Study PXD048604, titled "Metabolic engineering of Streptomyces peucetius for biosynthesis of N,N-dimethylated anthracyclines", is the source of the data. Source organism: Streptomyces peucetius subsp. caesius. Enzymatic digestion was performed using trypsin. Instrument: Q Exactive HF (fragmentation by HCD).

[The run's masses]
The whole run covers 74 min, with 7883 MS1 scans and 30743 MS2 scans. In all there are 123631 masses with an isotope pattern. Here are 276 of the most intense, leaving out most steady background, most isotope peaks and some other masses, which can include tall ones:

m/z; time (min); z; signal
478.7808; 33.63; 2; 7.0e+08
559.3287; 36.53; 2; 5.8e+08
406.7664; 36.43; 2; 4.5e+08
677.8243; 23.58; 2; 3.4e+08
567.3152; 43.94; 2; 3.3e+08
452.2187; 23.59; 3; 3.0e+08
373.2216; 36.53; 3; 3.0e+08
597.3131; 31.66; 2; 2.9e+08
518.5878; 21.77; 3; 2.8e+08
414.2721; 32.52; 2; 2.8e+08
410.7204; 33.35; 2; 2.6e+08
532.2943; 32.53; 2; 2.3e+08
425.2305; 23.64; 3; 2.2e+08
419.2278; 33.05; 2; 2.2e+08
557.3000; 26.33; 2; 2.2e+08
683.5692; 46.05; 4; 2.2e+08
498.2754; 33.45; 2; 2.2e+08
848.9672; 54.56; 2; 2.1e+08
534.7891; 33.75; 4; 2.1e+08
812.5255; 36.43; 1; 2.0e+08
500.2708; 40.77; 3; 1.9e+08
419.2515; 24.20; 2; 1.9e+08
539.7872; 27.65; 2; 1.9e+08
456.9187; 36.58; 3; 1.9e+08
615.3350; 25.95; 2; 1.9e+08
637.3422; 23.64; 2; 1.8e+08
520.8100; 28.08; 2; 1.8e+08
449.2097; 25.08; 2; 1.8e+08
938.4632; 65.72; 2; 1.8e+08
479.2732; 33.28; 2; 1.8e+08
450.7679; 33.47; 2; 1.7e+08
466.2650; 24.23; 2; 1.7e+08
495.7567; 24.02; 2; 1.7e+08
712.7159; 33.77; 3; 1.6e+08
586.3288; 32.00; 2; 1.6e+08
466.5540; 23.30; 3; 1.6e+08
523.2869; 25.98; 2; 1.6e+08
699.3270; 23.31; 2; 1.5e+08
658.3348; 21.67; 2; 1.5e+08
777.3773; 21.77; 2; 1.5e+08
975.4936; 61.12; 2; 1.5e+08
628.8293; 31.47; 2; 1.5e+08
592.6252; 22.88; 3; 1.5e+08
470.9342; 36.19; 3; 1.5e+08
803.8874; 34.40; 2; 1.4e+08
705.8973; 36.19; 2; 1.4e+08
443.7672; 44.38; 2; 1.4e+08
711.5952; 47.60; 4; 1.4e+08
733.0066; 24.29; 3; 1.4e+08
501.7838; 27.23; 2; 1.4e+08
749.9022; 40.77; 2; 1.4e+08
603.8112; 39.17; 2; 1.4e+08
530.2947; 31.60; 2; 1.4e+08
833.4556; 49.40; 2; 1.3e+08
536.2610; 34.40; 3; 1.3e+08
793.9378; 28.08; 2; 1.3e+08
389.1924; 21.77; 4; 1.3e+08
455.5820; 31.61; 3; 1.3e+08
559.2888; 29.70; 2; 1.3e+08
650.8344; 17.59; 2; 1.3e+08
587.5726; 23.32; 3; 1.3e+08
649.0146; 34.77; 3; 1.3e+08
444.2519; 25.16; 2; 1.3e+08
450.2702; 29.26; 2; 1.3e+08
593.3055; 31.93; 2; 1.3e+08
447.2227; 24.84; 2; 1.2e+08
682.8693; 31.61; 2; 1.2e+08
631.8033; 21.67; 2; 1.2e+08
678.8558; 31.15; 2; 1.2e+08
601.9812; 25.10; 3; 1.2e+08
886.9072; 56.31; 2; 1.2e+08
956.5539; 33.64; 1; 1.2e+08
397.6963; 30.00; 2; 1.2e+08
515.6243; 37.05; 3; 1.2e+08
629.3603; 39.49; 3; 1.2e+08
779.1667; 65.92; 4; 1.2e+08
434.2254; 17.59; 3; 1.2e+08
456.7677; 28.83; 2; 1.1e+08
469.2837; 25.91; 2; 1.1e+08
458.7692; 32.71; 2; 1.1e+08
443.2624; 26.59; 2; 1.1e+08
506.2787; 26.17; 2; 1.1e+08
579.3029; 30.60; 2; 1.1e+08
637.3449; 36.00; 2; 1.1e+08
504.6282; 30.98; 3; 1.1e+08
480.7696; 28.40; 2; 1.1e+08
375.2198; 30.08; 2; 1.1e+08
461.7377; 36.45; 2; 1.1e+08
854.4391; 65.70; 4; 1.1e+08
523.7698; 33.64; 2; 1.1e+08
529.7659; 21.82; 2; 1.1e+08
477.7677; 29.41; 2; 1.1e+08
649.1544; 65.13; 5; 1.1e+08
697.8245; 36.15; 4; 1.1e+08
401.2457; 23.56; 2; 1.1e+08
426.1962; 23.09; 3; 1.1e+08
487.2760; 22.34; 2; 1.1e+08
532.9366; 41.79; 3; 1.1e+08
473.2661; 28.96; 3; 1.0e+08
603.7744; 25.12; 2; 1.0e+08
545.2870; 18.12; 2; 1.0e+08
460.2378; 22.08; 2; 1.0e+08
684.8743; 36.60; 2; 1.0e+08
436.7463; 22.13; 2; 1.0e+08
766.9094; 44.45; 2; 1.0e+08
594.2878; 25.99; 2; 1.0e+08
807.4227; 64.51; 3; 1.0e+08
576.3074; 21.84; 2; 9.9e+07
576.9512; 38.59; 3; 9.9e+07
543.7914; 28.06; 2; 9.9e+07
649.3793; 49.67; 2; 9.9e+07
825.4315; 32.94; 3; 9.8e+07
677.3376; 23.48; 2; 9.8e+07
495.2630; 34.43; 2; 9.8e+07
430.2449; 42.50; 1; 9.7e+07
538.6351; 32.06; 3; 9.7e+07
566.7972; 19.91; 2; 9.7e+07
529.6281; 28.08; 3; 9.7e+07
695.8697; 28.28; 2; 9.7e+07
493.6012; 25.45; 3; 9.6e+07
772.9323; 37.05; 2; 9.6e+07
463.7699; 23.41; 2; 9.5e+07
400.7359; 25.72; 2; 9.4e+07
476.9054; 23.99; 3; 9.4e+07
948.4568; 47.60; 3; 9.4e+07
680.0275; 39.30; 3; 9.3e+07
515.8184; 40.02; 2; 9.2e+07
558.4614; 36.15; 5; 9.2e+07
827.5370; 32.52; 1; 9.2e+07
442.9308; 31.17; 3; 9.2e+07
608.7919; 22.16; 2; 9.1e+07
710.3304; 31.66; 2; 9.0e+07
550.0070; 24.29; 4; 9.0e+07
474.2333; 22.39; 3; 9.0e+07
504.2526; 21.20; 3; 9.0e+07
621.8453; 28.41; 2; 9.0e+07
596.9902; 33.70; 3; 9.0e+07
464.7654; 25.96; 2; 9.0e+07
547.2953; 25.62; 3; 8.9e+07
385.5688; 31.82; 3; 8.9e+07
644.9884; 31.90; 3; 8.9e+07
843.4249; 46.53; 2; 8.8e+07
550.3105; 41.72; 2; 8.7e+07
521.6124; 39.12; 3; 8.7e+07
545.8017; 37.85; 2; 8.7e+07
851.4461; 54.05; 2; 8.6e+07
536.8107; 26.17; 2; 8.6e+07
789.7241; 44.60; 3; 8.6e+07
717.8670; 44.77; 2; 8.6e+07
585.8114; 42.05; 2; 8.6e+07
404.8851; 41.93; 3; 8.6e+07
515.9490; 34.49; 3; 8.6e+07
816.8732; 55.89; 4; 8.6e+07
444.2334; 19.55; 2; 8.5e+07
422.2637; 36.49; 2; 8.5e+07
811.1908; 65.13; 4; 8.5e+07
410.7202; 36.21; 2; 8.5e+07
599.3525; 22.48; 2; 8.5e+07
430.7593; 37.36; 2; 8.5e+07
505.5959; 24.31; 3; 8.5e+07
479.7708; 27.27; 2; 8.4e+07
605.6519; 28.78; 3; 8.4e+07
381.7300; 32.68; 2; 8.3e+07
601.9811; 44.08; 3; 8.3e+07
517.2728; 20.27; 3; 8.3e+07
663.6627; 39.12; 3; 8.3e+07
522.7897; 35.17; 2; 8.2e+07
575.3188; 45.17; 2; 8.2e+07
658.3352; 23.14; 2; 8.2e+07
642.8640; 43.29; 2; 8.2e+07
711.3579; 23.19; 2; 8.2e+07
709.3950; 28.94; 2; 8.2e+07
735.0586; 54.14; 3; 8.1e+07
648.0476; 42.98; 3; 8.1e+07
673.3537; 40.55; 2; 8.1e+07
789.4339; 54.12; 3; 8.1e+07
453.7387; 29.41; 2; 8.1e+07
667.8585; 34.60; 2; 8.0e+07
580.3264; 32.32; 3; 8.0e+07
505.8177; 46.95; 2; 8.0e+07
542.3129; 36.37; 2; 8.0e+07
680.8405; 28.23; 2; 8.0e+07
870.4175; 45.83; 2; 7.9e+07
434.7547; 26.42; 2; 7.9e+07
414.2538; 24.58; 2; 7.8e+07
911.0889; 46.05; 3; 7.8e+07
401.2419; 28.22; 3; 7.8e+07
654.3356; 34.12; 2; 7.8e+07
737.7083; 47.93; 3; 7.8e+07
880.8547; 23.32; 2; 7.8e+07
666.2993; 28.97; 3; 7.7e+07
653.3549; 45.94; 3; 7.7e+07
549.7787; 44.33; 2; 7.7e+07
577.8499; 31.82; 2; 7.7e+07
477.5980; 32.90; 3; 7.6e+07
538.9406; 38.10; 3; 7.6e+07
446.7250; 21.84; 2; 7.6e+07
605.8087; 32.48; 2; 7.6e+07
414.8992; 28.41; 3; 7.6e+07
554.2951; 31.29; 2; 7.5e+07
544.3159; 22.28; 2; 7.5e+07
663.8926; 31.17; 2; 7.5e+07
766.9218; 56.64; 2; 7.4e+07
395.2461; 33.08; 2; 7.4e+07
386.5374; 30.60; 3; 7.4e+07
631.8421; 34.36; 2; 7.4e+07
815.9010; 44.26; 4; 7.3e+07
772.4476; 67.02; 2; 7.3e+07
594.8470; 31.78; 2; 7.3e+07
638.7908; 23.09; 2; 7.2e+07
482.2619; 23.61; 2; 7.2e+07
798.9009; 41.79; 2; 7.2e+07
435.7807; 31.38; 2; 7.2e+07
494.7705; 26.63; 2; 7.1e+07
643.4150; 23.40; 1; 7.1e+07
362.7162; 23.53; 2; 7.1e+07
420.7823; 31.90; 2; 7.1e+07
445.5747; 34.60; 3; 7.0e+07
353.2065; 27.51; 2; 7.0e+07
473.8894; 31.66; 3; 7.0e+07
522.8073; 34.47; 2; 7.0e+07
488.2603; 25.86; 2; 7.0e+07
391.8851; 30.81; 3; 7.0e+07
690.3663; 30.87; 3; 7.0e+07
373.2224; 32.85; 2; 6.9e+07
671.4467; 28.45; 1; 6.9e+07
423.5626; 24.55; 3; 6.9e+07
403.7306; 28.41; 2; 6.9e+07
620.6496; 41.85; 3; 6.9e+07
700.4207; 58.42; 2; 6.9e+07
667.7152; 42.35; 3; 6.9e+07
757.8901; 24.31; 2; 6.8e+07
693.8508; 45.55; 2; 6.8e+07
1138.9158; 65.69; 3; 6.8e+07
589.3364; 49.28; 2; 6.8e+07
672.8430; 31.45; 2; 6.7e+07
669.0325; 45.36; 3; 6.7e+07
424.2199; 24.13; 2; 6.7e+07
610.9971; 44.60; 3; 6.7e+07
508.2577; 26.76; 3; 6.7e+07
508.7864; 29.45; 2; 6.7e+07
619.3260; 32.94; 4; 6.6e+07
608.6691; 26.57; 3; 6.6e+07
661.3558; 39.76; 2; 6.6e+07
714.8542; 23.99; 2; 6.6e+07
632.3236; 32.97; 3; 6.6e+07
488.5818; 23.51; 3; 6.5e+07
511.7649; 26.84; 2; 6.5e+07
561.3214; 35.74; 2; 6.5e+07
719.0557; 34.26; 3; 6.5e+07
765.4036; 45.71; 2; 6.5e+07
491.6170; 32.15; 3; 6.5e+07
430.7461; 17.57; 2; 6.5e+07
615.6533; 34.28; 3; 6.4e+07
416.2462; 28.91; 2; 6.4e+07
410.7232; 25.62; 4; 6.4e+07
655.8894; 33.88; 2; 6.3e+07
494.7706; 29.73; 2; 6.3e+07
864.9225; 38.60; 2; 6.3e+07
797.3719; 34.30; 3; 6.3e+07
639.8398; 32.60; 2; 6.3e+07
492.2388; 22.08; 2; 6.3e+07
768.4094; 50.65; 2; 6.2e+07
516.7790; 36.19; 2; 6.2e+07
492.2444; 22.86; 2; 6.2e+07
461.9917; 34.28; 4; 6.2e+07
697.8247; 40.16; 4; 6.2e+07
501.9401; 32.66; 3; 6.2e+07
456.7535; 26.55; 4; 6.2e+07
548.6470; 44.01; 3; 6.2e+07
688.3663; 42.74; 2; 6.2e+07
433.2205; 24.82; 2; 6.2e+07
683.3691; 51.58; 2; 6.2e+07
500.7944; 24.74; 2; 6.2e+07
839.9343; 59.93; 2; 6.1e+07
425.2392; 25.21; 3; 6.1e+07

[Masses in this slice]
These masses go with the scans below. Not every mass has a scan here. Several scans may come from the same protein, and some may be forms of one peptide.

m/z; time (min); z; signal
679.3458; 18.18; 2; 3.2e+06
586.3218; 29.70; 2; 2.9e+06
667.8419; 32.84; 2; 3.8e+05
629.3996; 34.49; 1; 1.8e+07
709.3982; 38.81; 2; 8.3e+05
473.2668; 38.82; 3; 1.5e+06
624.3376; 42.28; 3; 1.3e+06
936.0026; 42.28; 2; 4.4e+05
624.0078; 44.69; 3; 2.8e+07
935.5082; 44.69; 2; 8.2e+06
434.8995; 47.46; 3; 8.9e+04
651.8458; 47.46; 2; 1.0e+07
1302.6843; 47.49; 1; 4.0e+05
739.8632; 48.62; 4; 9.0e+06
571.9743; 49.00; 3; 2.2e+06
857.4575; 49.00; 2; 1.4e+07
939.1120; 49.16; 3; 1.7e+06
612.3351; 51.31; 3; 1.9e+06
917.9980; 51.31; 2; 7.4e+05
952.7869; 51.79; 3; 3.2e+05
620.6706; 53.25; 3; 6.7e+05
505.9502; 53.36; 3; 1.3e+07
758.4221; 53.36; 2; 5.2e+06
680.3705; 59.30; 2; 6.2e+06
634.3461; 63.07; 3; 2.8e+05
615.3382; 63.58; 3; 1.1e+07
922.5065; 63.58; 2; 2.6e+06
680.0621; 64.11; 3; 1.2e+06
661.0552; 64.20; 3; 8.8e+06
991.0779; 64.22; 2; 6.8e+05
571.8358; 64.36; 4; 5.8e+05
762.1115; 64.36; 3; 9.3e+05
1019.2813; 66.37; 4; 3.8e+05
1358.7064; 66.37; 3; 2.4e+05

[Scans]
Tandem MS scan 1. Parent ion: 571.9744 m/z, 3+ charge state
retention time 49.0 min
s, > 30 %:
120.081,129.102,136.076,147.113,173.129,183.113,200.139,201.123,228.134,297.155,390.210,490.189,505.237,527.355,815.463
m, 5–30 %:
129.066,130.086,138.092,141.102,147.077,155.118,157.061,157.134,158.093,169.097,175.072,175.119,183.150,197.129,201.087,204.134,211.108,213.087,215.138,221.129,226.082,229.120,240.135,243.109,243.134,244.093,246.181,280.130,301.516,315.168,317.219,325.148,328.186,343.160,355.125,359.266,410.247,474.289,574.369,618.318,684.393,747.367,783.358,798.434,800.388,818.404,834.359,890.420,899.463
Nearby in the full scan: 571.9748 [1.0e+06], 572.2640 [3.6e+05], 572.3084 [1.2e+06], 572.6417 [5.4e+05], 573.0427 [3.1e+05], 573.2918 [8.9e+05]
Identified fragments:
147.11,y1 +K
246.18,y2 +V
359.27,y3 +L
474.29,y4 +D
815.46,y7 +NQV
228.13,b2 +NL
315.17,b3 +S
129.10,y1-H2O
130.09,y1-NH3
684.39,y6-NH3
798.43,y7-NH3
211.11,b2-NH3
297.16,b3-H2O
783.36,b7-NH3
200.14,a2
328.19,int. VDL
343.16,int. DQV
ID: NLSIEDQVNQVDLVK (99%)
Apparently also in the isolation window: VPNPTSFGVAELDGTGR, charge 3, m/z 572.96; its peaks: y1 175.12, b2 197.13, y4 390.21, y5 505.24, y6 618.32, y7 747.37, y8 818.40, b9 899.46

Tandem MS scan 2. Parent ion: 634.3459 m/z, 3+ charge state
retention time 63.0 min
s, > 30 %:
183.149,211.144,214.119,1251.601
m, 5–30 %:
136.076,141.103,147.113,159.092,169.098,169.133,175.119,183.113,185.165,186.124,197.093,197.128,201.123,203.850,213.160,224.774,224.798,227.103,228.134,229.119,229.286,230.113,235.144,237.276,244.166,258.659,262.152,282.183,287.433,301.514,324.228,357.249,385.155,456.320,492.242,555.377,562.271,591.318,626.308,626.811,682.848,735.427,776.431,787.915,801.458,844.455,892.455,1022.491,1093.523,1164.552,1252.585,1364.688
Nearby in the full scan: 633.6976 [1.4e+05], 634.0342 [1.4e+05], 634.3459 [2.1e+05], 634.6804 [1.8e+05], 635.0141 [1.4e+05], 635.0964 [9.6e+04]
Identified fragments:
175.12,y1 +R
262.15,y2 +S
492.24,y4 +TE
591.32,y5 +V
776.43,y6 +K(+57.02)
1022.49,y8 +MD
1093.52,y9 +A
1251.60,y11 +SA
626.31,y11^2
1364.69,y12 +L
682.85,y12^2
787.92,y14^2 +PL
844.46,y15^2 +I
214.12,b2 +VN
197.09,b2-NH3
186.12,a2
183.11,int. LS-H2O
183.15,int. IP-CO
201.12,int. LS
211.14,int. IP
228.13,int. NI
230.11,int. SAA
324.23,int. IPL
626.81,y11^2 iso1
ID: VNIPLLSAAMDK(+57.02)VTESR (90%)

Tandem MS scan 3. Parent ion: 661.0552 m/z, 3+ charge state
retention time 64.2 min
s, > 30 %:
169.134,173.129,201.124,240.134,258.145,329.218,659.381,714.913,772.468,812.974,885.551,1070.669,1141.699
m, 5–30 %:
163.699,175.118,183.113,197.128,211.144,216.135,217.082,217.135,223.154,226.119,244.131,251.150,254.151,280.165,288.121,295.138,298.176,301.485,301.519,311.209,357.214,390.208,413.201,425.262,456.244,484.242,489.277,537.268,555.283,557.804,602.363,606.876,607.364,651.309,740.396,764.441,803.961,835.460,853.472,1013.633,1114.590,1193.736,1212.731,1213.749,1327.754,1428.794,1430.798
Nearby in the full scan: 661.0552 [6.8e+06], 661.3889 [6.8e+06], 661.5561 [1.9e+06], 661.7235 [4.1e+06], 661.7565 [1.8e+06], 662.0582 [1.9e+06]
Identified fragments:
175.12,y1 +R
390.21,y3 +TN
489.28,y4 +V
602.36,y5 +I
659.38,y6 +G
772.47,y7 +L
885.55,y8 +L
1013.63,y9 +K
1070.67,y10 +G
1141.70,y11 +A
1212.73,y12 +A
606.88,y12^2
1327.75,y13 +D
1428.79,y14 +T
714.91,y14^2
764.44,y15^2 +V
812.97,y16^2 +P
201.12,b2 +IS
258.15,b3 +G
357.21,b4 +V
803.96,y16-H2O^2
183.11,b2-H2O
240.13,b3-H2O
173.13,a2
329.22,a4
169.13,int. VP-CO
197.13,int. VP
217.08,int. TD
226.12,int. SGV-H2O
244.13,int. SGV
254.15,int. GVP
280.17,int. PVT-H2O
288.12,int. TDA
298.18,int. PVT
413.20,int. PVTD
484.24,int. PVTDA
ID: ISGVPVTDAAGKLLGIVTNR (99%)

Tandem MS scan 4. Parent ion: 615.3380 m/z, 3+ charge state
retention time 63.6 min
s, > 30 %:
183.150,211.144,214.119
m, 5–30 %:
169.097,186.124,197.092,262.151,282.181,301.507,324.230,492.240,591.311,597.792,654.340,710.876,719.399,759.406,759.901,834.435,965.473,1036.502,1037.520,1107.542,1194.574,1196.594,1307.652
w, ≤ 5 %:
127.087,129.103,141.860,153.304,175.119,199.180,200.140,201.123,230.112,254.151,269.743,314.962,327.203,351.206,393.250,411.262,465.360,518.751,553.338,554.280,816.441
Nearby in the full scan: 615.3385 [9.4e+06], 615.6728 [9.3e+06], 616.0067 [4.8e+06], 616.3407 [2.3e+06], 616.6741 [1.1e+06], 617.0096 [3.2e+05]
Relative to scan 2, the neutral mass is about 57.02 Da lighter. Recurring here: that scan's b2, y1, y2, y4 and y5. Moved by the same mass, divided by the ion's charge: that scan's y6 to 719.40, y8 to 965.47, y9 to 1036.50, y11 to 1194.57, y11^2 to 597.79.
Identified fragments:
175.12,y1 +R
262.15,y2 +S
492.24,y4 +TE
591.31,y5 +V
719.40,y6 +K
834.44,y7 +D
965.47,y8 +M
1036.50,y9 +A
518.75,y9^2
1107.54,y10 +A
554.28,y10^2
1194.57,y11 +S
597.79,y11^2
1307.65,y12 +L
654.34,y12^2
710.88,y13^2 +L
759.41,y14^2 +P
214.12,b2 +VN
327.20,b3 +I
351.21,y6-H2O^2
197.09,b2-NH3
186.12,a2
183.15,int. IP-CO
201.12,int. LS
211.14,int. IP
230.11,int. SAA
324.23,int. IPL
411.26,int. PLLS
553.34,int. PLLSAA
ID: VNIPLLSAAMDKVTESR (99%)

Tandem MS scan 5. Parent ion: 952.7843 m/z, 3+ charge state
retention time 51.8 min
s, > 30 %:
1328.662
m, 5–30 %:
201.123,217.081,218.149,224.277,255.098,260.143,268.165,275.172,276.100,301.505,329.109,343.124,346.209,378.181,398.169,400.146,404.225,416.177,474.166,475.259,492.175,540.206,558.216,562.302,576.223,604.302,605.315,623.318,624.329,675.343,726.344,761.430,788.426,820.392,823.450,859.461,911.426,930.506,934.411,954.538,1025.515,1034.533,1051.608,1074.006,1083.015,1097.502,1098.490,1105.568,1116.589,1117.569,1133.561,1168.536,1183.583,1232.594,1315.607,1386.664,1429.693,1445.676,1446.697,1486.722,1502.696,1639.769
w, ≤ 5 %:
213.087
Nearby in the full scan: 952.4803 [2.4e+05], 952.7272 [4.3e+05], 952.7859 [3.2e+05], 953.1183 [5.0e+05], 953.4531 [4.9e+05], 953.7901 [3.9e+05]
Identified fragments:
218.15,y2 +AK
378.18,y3 +C(+57.02)
562.30,y5 +AL
1445.68,y14
1639.77,y15 +H(+57.02)
820.39,y15^2
1025.52,y19^2
1133.56,y21^2 +TD
217.08,b2 +SE
492.18,b5 +SGM
201.12,y2-NH3
343.12,b4-H2O
474.17,b5-H2O
276.10,int. SGM
ID: SESGMVTDPITVH(+57.02)PDATLAEADALC(+57.02)AK (10%) or SESGMVTDPITVHPDATLAE(+57.02)ADALC(+57.02)AK (10%) or SESGMVTDPITVHPDATLAEAD(+57.02)ALC(+57.02)AK (10%) or SESGMVTDPITVHPD(+57.02)ATLAEADALC(+57.02)AK (5%) or something else (65%)
The site of the modification is ambiguous.

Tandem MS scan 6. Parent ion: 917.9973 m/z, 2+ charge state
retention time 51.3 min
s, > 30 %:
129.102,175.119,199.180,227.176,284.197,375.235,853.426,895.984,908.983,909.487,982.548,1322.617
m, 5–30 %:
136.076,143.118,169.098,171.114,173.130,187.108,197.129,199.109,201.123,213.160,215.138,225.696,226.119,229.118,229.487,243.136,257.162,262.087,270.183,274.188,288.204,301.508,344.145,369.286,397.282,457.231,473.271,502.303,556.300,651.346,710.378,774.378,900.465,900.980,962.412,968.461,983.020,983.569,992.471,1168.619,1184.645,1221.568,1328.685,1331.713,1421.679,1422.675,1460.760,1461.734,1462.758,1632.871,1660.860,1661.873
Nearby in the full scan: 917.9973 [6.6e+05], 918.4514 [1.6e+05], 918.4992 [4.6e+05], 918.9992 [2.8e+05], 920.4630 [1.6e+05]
Identified fragments:
175.12,y1 +R
274.19,y2 +V
375.24,y3 +T
651.35,y5 +FE
853.43,y7 +MA
227.18,b2 +LL
284.20,b3 +G
397.28,b4 +I
1184.65,b11
1331.71,b12 +F
1460.76,b13 +E
1660.86,b15 +TV
257.16,y2-NH3
1221.57,y10-NH3
1322.62,y11-NH3
1421.68,y12-NH3
199.18,a2
369.29,a4
1632.87,a15
908.98,precursor-H2O^2
909.49,precursor-NH3^2
143.12,int. LG-CO
171.11,int. LG
173.13,int. VT-CO
201.12,int. VT
213.16,int. IV
270.18,int. GIV
1422.68,y12-NH3 iso1
1661.87,b15 iso1
ID: LLGIVTNRDMAFETVR (99%)

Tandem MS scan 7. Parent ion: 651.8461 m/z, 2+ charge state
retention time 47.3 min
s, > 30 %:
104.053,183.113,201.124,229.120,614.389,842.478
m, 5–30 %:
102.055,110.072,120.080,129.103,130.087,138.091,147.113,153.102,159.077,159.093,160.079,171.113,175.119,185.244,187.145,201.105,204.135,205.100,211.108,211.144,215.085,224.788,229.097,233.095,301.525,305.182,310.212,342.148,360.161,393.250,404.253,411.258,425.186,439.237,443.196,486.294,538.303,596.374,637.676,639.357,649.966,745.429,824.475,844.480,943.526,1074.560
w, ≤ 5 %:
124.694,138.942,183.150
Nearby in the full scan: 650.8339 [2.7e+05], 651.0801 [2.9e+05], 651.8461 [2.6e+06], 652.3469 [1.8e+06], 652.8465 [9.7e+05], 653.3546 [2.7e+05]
Identified fragments:
147.11,y1 +K
204.14,y2 +G
305.18,y3 +T
404.25,y4 +V
614.39,y6 +PL
745.43,y7 +M
842.48,y8 +P
943.53,y9 +T
1074.56,y10 +M
229.12,b2 +EV
360.16,b3 +M
129.10,y1-H2O
130.09,y1-NH3
596.37,y6-H2O
824.48,y8-H2O
211.11,b2-H2O
342.15,b3-H2O
443.20,b4-H2O
102.06,a1
201.12,a2
159.08,int. TG
183.15,int. PL-CO
205.10,int. MT-CO
211.14,int. PL
215.09,int. MT-H2O
233.10,int. MT
310.21,int. PLV
411.26,int. PLVT
439.24,int. PMPL
538.30,int. PMPLV
639.36,int. PMPLVT
104.05,imm M
ID: EVMTPMPLVTGK (99%)

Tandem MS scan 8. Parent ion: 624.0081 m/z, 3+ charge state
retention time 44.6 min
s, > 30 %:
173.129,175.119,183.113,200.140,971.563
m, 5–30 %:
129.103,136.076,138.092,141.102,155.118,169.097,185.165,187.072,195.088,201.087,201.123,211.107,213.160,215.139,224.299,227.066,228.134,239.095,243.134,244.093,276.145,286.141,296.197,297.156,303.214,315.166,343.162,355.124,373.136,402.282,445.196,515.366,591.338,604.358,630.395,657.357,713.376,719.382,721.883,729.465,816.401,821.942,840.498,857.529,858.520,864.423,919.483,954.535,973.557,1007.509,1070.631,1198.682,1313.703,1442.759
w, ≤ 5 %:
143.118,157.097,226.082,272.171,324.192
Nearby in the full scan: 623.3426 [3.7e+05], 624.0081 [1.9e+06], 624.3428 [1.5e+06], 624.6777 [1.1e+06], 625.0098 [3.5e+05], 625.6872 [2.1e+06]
Relative to scan 1, the neutral mass is about 156.10 Da heavier. The peaks in common include scan 1's b2 and b3. Shifted by that mass: scan 1's y1 to 303.21 (y2 here), y2 to 402.28 (y3 here), y3 to 515.37 (y4 here), y4 to 630.40 (y5 here), y7 to 971.56 (y8 here).
Identified fragments:
175.12,y1 +R
303.21,y2 +K
402.28,y3 +V
515.37,y4 +L
630.40,y5 +D
729.47,y6 +V
971.56,y8 +NQ
1070.63,y9 +V
1198.68,y10 +Q
657.36,y11^2 +D
1442.76,y12 +E
721.88,y12^2
821.94,y14^2 +SI
228.13,b2 +NL
315.17,b3 +S
840.50,y7-NH3
954.54,y8-NH3
591.34,y10-NH3^2
713.38,y12-NH3^2
211.11,b2-NH3
297.16,b3-H2O
200.14,a2
173.13,int. LS-CO
183.11,int. LS-H2O
185.17,int. LV-CO
201.12,int. LS
213.16,int. LV
215.14,int. IE-CO
243.13,int. IE
244.09,int. DQ
343.16,int. DQV
355.12,int. EDQ-H2O
373.14,int. EDQ
445.20,int. SIED
ID: NLSIEDQVNQVDLVKR (99%)

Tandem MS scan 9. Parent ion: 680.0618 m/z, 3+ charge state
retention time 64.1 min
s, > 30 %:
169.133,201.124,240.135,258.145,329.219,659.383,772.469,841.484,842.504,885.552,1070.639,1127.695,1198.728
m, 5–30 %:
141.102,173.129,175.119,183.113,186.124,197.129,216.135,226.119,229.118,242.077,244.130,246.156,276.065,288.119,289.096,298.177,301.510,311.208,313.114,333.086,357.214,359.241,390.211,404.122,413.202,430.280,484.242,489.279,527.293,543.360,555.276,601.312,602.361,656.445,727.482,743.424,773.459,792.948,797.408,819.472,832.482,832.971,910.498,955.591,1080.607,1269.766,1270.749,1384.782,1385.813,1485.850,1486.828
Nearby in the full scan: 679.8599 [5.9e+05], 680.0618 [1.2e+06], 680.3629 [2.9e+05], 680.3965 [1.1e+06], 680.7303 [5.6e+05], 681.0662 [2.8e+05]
Relative to scan 3, this peptide measures about 57.02 Da heavier. The peaks in common include scan 3's b4, y1, y3, y4, y5, y6, y7 and y8. Shifted by that mass, divided by the ion's charge: scan 3's y10 to 1127.70, y11 to 1198.73, y12 to 1269.77, y13 to 1384.78, y14^2 to 743.42.
Identified fragments:
175.12,y1 +R
390.21,y3 +TN
489.28,y4 +V
602.36,y5 +I
659.38,y6 +G
772.47,y7 +L
885.55,y8 +L
1127.70,y10 +GK(+57.02)
1198.73,y11 +A
1269.77,y12 +A
1384.78,y13 +D
1485.85,y14 +T
743.42,y14^2
841.48,y16^2 +PV
201.12,b2 +IS
258.15,b3 +G
357.21,b4 +V
832.48,y16-H2O^2
832.97,y16-NH3^2
183.11,b2-H2O
240.14,b3-H2O
173.13,a2
329.22,a4
169.13,int. VP-CO
197.13,int. VP
226.12,int. SGV-H2O
244.13,int. SGV
288.12,int. TDA
298.18,int. PVT
413.20,int. PVTD
484.24,int. PVTDA
555.28,int. PVTDAA
ID: ISGVPVTDAAGK(+57.02)LLGIVTNR (75%) or something else (25%)

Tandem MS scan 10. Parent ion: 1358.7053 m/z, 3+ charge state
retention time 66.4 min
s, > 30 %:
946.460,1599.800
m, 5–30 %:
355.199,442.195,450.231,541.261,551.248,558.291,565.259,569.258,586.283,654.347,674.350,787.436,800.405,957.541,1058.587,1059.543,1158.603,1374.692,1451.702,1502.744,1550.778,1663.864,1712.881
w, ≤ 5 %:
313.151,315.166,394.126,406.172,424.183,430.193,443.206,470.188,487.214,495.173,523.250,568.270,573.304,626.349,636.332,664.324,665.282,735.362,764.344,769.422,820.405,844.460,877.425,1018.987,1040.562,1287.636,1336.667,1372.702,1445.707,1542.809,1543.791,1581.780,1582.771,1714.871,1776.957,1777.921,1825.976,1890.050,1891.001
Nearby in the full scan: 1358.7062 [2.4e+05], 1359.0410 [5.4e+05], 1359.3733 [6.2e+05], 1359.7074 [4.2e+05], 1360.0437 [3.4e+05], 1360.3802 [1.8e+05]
Identified fragments:
450.23,y4
565.26,y5 +D
664.32,y6 +V
735.36,y7 +A
946.46,y9 +PN
1059.54,y10 +L
1158.60,y11 +V
1287.64,y12 +E
1374.69,y13 +S
1445.71,y14 +A
1502.74,y15 +G
1599.80,y16 +P
800.41,y16^2
1712.88,y17 +L
1825.98,y18 +L
315.17,b3 +TNV
430.19,b4 +D
487.21,b5 +G
586.28,b6 +V
1372.70,b13
1542.81,b15 +GL
1018.99,b19^2
1581.78,y16-H2O
1582.77,y16-NH3
470.19,b5-NH3
568.27,b6-H2O
569.26,b6-NH3
558.29,a6
313.15,int. PGAS
355.20,int. PEK
394.13,int. YDD
442.20,int. PGASE
495.17,int. TYDD
541.26,int. PGASEV
573.30,int. PEKFA
674.35,int. PEKFAT
ID: TNVDGVPEKFATLGLTYDDVLLLPGASEVLPNAVDTSSR (99%)

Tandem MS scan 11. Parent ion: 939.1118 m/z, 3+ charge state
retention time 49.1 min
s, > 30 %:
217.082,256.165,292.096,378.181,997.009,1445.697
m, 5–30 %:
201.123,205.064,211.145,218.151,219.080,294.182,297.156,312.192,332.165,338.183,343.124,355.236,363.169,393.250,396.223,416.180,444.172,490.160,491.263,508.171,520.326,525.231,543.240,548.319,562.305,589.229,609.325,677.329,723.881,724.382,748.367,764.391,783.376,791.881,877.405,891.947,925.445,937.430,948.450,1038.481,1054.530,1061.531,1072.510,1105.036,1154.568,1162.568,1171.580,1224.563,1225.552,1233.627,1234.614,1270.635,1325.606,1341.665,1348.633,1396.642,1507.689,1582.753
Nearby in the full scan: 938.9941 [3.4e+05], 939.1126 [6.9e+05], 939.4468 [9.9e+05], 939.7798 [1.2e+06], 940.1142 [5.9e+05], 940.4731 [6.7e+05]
Identified fragments:
218.15,y2 +AK
378.18,y3 +C(+57.02)
491.26,y4 +L
562.31,y5 +A
677.33,y6 +D
748.37,y7 +A
877.41,y8 +E
948.45,y9 +A
1061.53,y10 +L
1162.57,y11 +T
1233.63,y12 +A
1348.63,y13 +D
1445.70,y14 +P
1582.75,y15 +H
791.88,y15^2
891.95,y17^2 +TV
997.01,y19^2 +PI
1054.53,y20^2 +D
1105.04,y21^2 +T
1154.57,y22^2 +V
217.08,b2 +SE
508.17,b5 +SGM(+15.99)
201.12,y2-NH3
783.38,y15-NH3^2
343.12,b4-H2O
444.17,b5-CH4SO
490.16,b5-H2O
543.24,b6-CH4SO
589.23,b6-H2O
925.45,b18-H2O^2
205.06,int. GM(+15.99)
211.15,int. PI
292.10,int. SGM(+15.99)
294.18,int. PIT-H2O
312.19,int. PIT
338.18,int. TVH
548.32,int. PITVH
ID: SESGM(+15.99)VTDPITVHPDATLAEADALC(+57.02)AK (50%) or SESGM(+15.99)VTDPITVHPDATLAEADAIC(+57.02)AK (50%)
The I/L forms fit the peaks equally well.

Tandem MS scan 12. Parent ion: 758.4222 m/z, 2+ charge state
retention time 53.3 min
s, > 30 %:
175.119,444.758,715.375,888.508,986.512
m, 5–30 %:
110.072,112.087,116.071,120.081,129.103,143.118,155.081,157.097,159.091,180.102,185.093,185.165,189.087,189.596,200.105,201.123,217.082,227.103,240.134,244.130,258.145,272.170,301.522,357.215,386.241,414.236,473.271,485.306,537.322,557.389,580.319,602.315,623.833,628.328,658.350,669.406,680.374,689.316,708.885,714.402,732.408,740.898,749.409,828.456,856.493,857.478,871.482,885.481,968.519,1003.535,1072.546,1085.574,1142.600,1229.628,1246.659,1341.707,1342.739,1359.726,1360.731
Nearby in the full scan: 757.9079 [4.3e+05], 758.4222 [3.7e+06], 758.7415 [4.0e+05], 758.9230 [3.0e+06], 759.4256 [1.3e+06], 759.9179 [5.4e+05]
Identified fragments:
175.12,y1 +R
557.39,y4 +LLR
888.51,y7 +AME
444.76,y7^2
1003.54,y8 +D
580.32,y10^2 +GV
1246.66,y11 +S
623.83,y11^2
680.37,y12^2 +I
708.89,y13^2 +G
157.10,b2 +VG
357.22,b4 +IS
414.24,b5 +G
628.33,b7 +VD
1072.55,b11
1341.71,b13 +LR
669.41,y5-NH3
871.48,y7-NH3
986.51,y8-NH3
1085.57,y9-NH3
1142.60,y10-NH3
1229.63,y11-NH3
129.10,a2
386.24,a5
749.41,precursor-H2O^2
201.12,int. IS
240.13,int. GIS-H2O
244.13,int. SGV
258.15,int. GIS
112.09,imm R-NH3
ID: VGISGVDAMELLRR (99%)

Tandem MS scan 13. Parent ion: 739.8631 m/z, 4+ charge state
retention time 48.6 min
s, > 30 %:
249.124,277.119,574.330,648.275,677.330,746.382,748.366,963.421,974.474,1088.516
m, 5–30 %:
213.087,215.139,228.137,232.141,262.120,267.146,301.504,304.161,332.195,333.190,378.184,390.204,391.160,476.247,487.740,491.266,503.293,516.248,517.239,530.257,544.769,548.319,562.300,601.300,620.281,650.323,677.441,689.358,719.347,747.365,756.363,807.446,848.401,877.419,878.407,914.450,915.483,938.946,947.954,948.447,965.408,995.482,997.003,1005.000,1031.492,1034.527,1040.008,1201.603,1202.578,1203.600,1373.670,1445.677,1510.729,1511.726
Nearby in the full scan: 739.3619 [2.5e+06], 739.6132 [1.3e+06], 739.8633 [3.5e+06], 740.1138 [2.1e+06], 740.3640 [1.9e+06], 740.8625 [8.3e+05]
Identified fragments:
378.18,y3 +C(+57.02)AK
491.27,y4 +L
562.30,y5 +A
677.33,y6 +D
748.37,y7 +A
877.42,y8 +E
948.45,y9 +A
1445.68,y14
997.00,y19^2
517.24,b5
648.28,b6 +M
848.40,b8 +VT
963.42,b9 +D
1373.67,b13
1510.73,b14 +H
947.95,b18^2
1040.01,b20^2 +LA
747.37,b14-NH3^2
938.95,b18-H2O^2
995.48,b19-H2O^2
1031.49,b20-NH3^2
620.28,a6
548.32,int. PITVH
1511.73,b14 iso1
ID: RSESGMVTDPITVHPDATLAEADALC(+57.02)AK with an M+1 precursor (70%) or RSESGMVTDPITVHPDATLAEADAIC(+57.02)AK with an M+1 precursor (30%)
The I/L forms fit the peaks equally well.

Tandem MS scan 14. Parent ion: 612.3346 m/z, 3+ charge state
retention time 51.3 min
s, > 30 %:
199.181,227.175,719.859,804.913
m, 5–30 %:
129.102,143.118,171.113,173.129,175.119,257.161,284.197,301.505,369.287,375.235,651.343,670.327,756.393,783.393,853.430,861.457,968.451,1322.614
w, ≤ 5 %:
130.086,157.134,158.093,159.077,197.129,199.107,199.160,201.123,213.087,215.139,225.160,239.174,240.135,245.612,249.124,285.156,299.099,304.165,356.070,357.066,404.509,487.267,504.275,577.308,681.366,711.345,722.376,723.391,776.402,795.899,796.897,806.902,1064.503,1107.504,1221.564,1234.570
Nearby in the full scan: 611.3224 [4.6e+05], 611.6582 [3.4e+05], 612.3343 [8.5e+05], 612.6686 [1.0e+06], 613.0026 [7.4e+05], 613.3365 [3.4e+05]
Same neutral mass as scan 6, in a different charge state and at about the same time. Recurring here: that scan's b2, b3, y1, y3, y5 and y7.
Identified fragments:
175.12,y1 +R
375.24,y3 +TV
504.28,y4 +E
651.34,y5 +F
853.43,y7 +MA
968.45,y8 +D
670.33,y11^2 +TNR
719.86,y12^2 +V
776.40,y13^2 +I
804.91,y14^2 +G
861.46,y15^2 +L
227.18,b2 +LL
284.20,b3 +G
158.09,y1-NH3
257.16,y2-NH3
1221.56,y10-NH3
1322.61,y11-NH3
711.35,y12-NH3^2
199.18,a2
143.12,int. LG-CO
171.11,int. LG
173.13,int. VT-CO
201.12,int. VT
ID: LLGIVTNRDMAFETVR (99%)

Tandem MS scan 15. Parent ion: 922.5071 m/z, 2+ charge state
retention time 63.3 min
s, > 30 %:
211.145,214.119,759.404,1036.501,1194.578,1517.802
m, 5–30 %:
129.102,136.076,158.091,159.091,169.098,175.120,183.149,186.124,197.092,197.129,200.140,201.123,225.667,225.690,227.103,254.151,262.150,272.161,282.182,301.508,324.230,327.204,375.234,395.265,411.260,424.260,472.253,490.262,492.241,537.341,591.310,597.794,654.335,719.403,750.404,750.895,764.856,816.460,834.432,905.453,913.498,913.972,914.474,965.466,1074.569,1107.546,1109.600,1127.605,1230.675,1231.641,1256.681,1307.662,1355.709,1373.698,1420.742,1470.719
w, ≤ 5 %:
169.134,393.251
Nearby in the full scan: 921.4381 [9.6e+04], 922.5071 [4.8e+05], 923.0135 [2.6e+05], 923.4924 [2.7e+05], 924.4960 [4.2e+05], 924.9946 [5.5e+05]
Same neutral mass as scan 4, at another charge and at about the same time. Shared peaks include scan 4's y8, y9, y10, y11, y11^2, y12, y12^2 and y14^2.
Identified fragments:
175.12,y1 +R
262.15,y2 +S
492.24,y4 +TE
591.31,y5 +V
719.40,y6 +K
834.43,y7 +D
965.47,y8 +M
1036.50,y9 +A
1107.55,y10 +A
1194.58,y11 +S
597.79,y11^2
1307.66,y12 +L
654.34,y12^2
1420.74,y13 +L
1517.80,y14 +P
759.40,y14^2
214.12,b2 +VN
327.20,b3 +I
424.26,b4 +P
537.34,b5 +L
158.09,y1-NH3
750.40,y14-H2O^2
750.90,y14-NH3^2
197.09,b2-NH3
186.12,a2
913.50,precursor-H2O^2
183.15,int. IP-CO
201.12,int. LS
211.15,int. IP
254.15,int. LSA-H2O
272.16,int. LSA
324.23,int. IPL
411.26,int. PLLS
ID: VNIPLLSAAMDKVTESR (99%)

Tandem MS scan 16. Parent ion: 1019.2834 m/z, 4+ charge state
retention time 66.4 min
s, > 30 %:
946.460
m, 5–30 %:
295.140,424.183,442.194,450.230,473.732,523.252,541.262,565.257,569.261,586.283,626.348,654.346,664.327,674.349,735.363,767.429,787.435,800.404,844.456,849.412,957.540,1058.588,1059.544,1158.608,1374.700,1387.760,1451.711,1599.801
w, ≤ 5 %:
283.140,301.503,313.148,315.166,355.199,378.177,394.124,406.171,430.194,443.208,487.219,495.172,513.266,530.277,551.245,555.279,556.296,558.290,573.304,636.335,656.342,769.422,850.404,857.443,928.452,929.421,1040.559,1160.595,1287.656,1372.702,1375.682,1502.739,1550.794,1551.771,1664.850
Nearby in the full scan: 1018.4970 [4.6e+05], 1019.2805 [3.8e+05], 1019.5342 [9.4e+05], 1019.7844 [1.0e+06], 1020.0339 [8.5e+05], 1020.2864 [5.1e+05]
The same neutral mass as scan 10, at another charge and at about the same time. The peaks in common include that scan's y9, y10, y11, y12, y13, y15, y16 and y16^2.
Identified fragments:
450.23,y4
565.26,y5 +D
664.33,y6 +V
735.36,y7 +A
849.41,y8 +N
946.46,y9 +P
473.73,y9^2
1059.54,y10 +L
530.28,y10^2
1158.61,y11 +V
1287.66,y12 +E
1374.70,y13 +S
1502.74,y15 +GA
1599.80,y16 +P
800.40,y16^2
315.17,b3 +TNV
430.19,b4 +D
487.22,b5 +G
586.28,b6 +V
1372.70,b13
928.45,y9-H2O
569.26,b6-NH3
558.29,a6
283.14,int. PNA
313.15,int. PGAS
355.20,int. PEK
394.12,int. YDD
442.19,int. PGASE
495.17,int. TYDD
541.26,int. PGASEV
573.30,int. PEKFA
674.35,int. PEKFAT
ID: TNVDGVPEKFATLGLTYDDVLLLPGASEVLPNAVDTSSR (90%)

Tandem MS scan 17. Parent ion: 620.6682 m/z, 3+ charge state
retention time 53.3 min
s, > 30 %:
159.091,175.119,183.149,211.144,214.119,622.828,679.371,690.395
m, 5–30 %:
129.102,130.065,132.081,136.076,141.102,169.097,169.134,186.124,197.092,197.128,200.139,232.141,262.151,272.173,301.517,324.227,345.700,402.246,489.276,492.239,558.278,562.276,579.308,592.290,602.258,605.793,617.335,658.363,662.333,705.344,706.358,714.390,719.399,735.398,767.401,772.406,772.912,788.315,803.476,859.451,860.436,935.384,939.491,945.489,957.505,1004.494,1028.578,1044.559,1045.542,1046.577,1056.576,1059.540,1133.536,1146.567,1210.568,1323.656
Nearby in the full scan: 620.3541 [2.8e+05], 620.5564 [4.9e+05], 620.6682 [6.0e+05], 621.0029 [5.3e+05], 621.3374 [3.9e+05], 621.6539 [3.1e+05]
Against scan 15, the neutral mass is about 15.98 Da heavier. Shared peaks include scan 15's b2, y1, y2, y4 and y6. Shifted by that mass, divided by the ion's charge: that scan's y11 to 1210.57, y11^2 to 605.79, y12 to 1323.66, y12^2 to 662.33, y14^2 to 767.40.
Identified fragments:
175.12,y1 +R
262.15,y2 +S
492.24,y4 +TE
719.40,y6 +KV
562.28,y10^2
1210.57,y11 +S
605.79,y11^2
1323.66,y12 +L
662.33,y12^2
767.40,y14^2 +PL
214.12,b2 +VN
735.40,b14^2
1059.54,y10-CH4SO
197.09,b2-NH3
186.12,a2
324.23,int. IPL
ID: VNIPLLSAAM(+15.99)DKVTESR (99%)
Apparently also in the isolation window: RTATVAGGVGSVLPVFTAR, charge 3, m/z 620.36; its peaks: y6 690.40, b8 714.39, y7 803.48, b11 957.51, b12 1056.58

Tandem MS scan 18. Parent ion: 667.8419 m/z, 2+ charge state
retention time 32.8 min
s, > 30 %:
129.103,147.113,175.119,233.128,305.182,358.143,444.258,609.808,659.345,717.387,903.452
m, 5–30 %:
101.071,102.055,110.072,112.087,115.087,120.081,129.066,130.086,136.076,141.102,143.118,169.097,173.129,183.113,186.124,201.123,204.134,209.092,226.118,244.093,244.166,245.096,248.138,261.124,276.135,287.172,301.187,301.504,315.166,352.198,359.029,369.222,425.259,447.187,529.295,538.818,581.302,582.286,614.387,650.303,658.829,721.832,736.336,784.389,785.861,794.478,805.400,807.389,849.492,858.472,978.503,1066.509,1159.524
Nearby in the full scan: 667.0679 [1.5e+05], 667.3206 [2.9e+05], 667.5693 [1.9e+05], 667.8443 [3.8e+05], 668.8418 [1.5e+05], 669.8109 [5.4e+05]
Relative to scan 7, this peptide measures about 31.99 Da heavier. The peaks in common include that scan's y1, y2, y3 and y6.
Identified fragments:
147.11,y1 +K
204.13,y2 +G
305.18,y3 +T
614.39,y6 +PLV
858.47,y8 +PM(+15.99)
129.10,y1-H2O
130.09,y1-NH3
186.12,y2-H2O
287.17,y3-H2O
794.48,y8-CH4SO
358.14,b3-H2O
102.06,a1
201.12,a2
658.83,precursor-H2O^2
ID: EVM(+15.99)TPM(+15.99)PLVTGK (90%)

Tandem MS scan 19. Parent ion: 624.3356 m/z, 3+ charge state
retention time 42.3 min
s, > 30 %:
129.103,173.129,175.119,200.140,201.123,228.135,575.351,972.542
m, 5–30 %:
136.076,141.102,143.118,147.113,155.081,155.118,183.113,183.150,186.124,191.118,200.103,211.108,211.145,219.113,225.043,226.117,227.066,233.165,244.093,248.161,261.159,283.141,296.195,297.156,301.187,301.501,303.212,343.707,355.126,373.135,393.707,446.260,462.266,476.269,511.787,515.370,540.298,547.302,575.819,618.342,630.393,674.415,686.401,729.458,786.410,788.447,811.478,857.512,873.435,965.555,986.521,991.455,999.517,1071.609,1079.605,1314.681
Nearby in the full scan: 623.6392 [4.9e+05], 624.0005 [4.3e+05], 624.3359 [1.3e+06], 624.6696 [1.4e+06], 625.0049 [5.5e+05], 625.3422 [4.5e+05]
Against scan 8, the neutral mass is about 0.98 Da heavier. Shared peaks include that scan's b2, y1, y2, y4, y5 and y6. Moved by the same mass: scan 8's y8 to 972.54, y9 to 1071.61.
Identified fragments:
175.12,y1 +R
303.21,y2 +K
515.37,y4 +LV
630.39,y5 +D
729.46,y6 +V
857.51,y7 +Q
972.54,y8 +N(+0.98)
1071.61,y9 +V
1314.68,y11 +DQ
228.14,b2 +NL
211.11,b2-NH3
297.16,b3-H2O
200.14,a2
618.34,precursor-H2O^3
355.13,int. EDQ-H2O
373.14,int. EDQ
ID: NLSIEDQVN(+0.98)QVDLVKR (98%)

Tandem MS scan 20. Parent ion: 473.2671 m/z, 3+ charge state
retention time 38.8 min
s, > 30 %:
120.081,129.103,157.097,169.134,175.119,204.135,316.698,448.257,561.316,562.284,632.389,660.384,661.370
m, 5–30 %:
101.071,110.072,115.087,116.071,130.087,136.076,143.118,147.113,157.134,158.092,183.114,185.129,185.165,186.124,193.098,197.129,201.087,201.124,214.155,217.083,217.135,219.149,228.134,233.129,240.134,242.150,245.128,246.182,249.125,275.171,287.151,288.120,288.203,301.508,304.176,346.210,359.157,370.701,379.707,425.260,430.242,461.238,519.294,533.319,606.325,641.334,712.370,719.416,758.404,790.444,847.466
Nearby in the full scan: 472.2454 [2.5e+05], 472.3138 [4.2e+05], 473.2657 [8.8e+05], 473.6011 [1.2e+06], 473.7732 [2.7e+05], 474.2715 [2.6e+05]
Identified fragments:
147.11,y1 +K
204.14,y2 +G
275.17,y3 +A
346.21,y4 +A
461.24,y5 +D
562.28,y6 +T
758.40,y8 +PV
379.71,y8^2
304.18,b2 +FR
561.32,b5 +ISG
660.38,b6 +V
129.10,y1-H2O
130.09,y1-NH3
186.12,y2-H2O
370.70,y8-H2O^2
287.15,b2-NH3
533.32,a5
632.39,a6
288.12,int. TDA
359.16,int. TDAA
120.08,imm F
ID: FRISGVPVTDAAGK (99%)

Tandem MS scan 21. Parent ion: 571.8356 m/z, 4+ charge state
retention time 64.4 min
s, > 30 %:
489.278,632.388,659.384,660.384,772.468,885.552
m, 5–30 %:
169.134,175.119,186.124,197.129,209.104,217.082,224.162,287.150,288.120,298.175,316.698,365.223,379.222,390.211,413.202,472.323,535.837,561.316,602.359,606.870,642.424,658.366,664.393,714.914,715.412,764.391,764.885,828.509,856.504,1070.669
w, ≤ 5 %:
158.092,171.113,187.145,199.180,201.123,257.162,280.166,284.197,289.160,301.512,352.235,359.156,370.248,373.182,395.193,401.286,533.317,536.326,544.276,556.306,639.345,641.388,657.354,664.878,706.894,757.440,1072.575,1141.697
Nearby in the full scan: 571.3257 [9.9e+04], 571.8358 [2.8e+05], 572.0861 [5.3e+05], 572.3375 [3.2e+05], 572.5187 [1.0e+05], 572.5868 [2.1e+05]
Compared with scan 3, the neutral mass is about 303.17 Da heavier. Shared peaks include that scan's y5, y6, y7, y8, y10, y11, y12^2 and y14^2. Shifted by that mass: that scan's b3 to 561.32 (b5 here), b4 to 660.38 (b6 here).
Identified fragments:
175.12,y1 +R
289.16,y2 +N
390.21,y3 +T
489.28,y4 +V
602.36,y5 +I
659.38,y6 +G
772.47,y7 +L
885.55,y8 +L
1070.67,y10 +GK
535.84,y10^2
1141.70,y11 +A
606.87,y12^2 +A
664.39,y13^2 +D
714.91,y14^2 +T
561.32,b5
660.38,b6 +V
757.44,b7 +P
379.22,b7^2
856.50,b8 +V
1072.58,b10 +TD
158.09,y1-NH3
373.18,y3-NH3
287.15,b2-NH3
533.32,a5
632.39,a6
828.51,a8
169.13,int. VP-CO
171.11,int. LG
186.12,int. GK
197.13,int. VP
201.12,int. IS
217.08,int. TD
257.16,int. AGK
280.17,int. PVT-H2O
284.20,int. LLG
288.12,int. TDA
298.18,int. PVT
359.16,int. TDAA
370.25,int. AGKL
413.20,int. PVTD
715.41,y14^2 iso1
ID: FRISGVPVTDAAGKLLGIVTNR (99%)

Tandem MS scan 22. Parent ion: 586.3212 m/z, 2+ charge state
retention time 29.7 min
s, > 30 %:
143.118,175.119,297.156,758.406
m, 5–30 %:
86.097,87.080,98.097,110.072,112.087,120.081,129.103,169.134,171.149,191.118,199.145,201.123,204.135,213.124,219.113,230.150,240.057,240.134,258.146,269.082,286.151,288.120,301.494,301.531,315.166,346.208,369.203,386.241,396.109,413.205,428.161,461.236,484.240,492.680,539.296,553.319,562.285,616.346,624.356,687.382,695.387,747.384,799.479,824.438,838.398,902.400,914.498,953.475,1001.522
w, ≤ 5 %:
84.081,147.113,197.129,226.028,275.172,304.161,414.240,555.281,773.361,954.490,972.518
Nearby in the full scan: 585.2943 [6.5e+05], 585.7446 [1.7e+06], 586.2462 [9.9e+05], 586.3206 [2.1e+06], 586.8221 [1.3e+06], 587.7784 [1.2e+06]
Against scan 20, the neutral mass is about 246.15 Da lighter. The peaks in common include scan 20's y1, y2, y3, y4, y5, y6 and y8. Moved by the same mass: scan 20's b5 to 315.17 (b3 here), b6 to 414.24 (b4 here).
Identified fragments:
147.11,y1 +K
204.14,y2 +G
275.17,y3 +A
346.21,y4 +A
461.24,y5 +D
562.29,y6 +T
758.41,y8 +PV
914.50,y10 +GV
1001.52,y11 +S
258.15,b2 +(+57.02)-IS
315.17,b3 +G
414.24,b4 +V
129.10,y1-H2O
240.13,b2-H2O
297.16,b3-H2O
143.12,a1
230.15,a2
386.24,a4
169.13,int. VP-CO
197.13,int. VP
201.12,int. VT
288.12,int. TDA
413.21,int. PVTD
484.24,int. PVTDA
555.28,int. PVTDAA
84.08,imm K-NH3
86.10,imm L/I
ID: (+57.02)-ISGVPVTDAAGK (85%) or something else (15%)

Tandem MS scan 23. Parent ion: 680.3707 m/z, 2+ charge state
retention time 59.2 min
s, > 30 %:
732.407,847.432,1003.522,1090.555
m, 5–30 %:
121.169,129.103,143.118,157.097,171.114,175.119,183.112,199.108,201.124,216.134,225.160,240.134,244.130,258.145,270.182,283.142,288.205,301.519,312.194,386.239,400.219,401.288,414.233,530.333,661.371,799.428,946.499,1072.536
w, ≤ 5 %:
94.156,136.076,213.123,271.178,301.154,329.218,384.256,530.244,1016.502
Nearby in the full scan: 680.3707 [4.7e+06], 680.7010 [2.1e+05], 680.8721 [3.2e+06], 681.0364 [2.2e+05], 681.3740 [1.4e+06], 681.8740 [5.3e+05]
Relative to scan 12, the neutral mass is about 156.10 Da lighter. Recurring here: scan 12's b2, b5, b11 and y1. Moved by the same mass: that scan's y4 to 401.29 (y3 here), y7 to 732.41 (y6 here), y8 to 847.43 (y7 here), y11 to 1090.56 (y10 here).
Identified fragments:
175.12,y1 +R
288.21,y2 +L
401.29,y3 +L
530.33,y4 +E
661.37,y5 +M
732.41,y6 +A
847.43,y7 +D
946.50,y8 +V
1003.52,y9 +G
1090.56,y10 +S
157.10,b2 +VG
270.18,b3 +I
414.23,b5 +SG
1072.54,b11
271.18,y2-NH3
384.26,y3-NH3
129.10,a2
386.24,a5
143.12,int. GI-CO
171.11,int. GI
183.11,int. IS-H2O
201.12,int. IS
240.13,int. GIS-H2O
244.13,int. SGV
258.15,int. GIS
ID: VGISGVDAMELLR (99%)

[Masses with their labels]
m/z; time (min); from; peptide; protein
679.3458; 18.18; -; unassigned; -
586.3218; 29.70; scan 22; (+57.02)-ISGVPVTDAAGK; guaB
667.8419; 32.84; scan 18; EVM(+15.99)TPM(+15.99)PLVTGK; guaB
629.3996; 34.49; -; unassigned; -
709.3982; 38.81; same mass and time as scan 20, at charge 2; FRISGVPVTDAAGK; guaB
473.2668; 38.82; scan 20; FRISGVPVTDAAGK; guaB
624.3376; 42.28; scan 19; NLSIEDQVN(+0.98)QVDLVKR; guaB
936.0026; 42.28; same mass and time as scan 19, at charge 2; NLSIEDQVN(+0.98)QVDLVKR; guaB
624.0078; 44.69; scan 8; NLSIEDQVNQVDLVKR; guaB
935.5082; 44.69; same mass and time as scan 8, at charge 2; NLSIEDQVNQVDLVKR; guaB
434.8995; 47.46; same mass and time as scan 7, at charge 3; EVMTPMPLVTGK; guaB
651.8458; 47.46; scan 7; EVMTPMPLVTGK; guaB
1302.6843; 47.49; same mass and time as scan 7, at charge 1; EVMTPMPLVTGK; guaB
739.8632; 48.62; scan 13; RSESGMVTDPITVHPDATLAEADALC(+57.02)AK with an M+1 precursor (I or L uncertain); guaB
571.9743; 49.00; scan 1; NLSIEDQVNQVDLVK; guaB
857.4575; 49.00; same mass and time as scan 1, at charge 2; NLSIEDQVNQVDLVK; guaB
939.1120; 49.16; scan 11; SESGM(+15.99)VTDPITVHPDATLAEADALC(+57.02)AK (I or L uncertain); guaB
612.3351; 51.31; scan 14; LLGIVTNRDMAFETVR; guaB
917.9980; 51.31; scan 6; LLGIVTNRDMAFETVR; guaB
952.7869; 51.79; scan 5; SESGMVTDPITVH(+57.02)PDATLAEADALC(+57.02)AK (only a guess); guaB, if the peptide is right
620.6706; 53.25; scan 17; VNIPLLSAAM(+15.99)DKVTESR; guaB
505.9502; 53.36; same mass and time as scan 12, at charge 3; VGISGVDAMELLRR; guaB
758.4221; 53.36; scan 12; VGISGVDAMELLRR; guaB
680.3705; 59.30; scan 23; VGISGVDAMELLR; guaB
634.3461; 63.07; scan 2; VNIPLLSAAMDK(+57.02)VTESR; guaB
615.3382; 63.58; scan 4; VNIPLLSAAMDKVTESR; guaB
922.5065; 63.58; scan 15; VNIPLLSAAMDKVTESR; guaB
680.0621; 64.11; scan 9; ISGVPVTDAAGK(+57.02)LLGIVTNR (uncertain); guaB, if the peptide is right
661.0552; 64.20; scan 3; ISGVPVTDAAGKLLGIVTNR; guaB
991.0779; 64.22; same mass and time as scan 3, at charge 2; ISGVPVTDAAGKLLGIVTNR; guaB
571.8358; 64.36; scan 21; FRISGVPVTDAAGKLLGIVTNR; guaB
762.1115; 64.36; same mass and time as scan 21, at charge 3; FRISGVPVTDAAGKLLGIVTNR; guaB
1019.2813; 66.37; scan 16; TNVDGVPEKFATLGLTYDDVLLLPGASEVLPNAVDTSSR; guaB
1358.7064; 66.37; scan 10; TNVDGVPEKFATLGLTYDDVLLLPGASEVLPNAVDTSSR; guaB

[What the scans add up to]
- Scans 1, 2, 3, 4, 6, 7, 8, 10, 11, 12, 13, 14, 15, 16, 17, 18, 19, 20, 21, 22 and 23: 14 peptides of Inosine-5'-monophosphate dehydrogenase (guaB, A0ABY6IA49). These scans cover residues 2-40, 47-63, 80-152 and 158-183 of its 499 residues. Scans 5 and 9 may belong here too.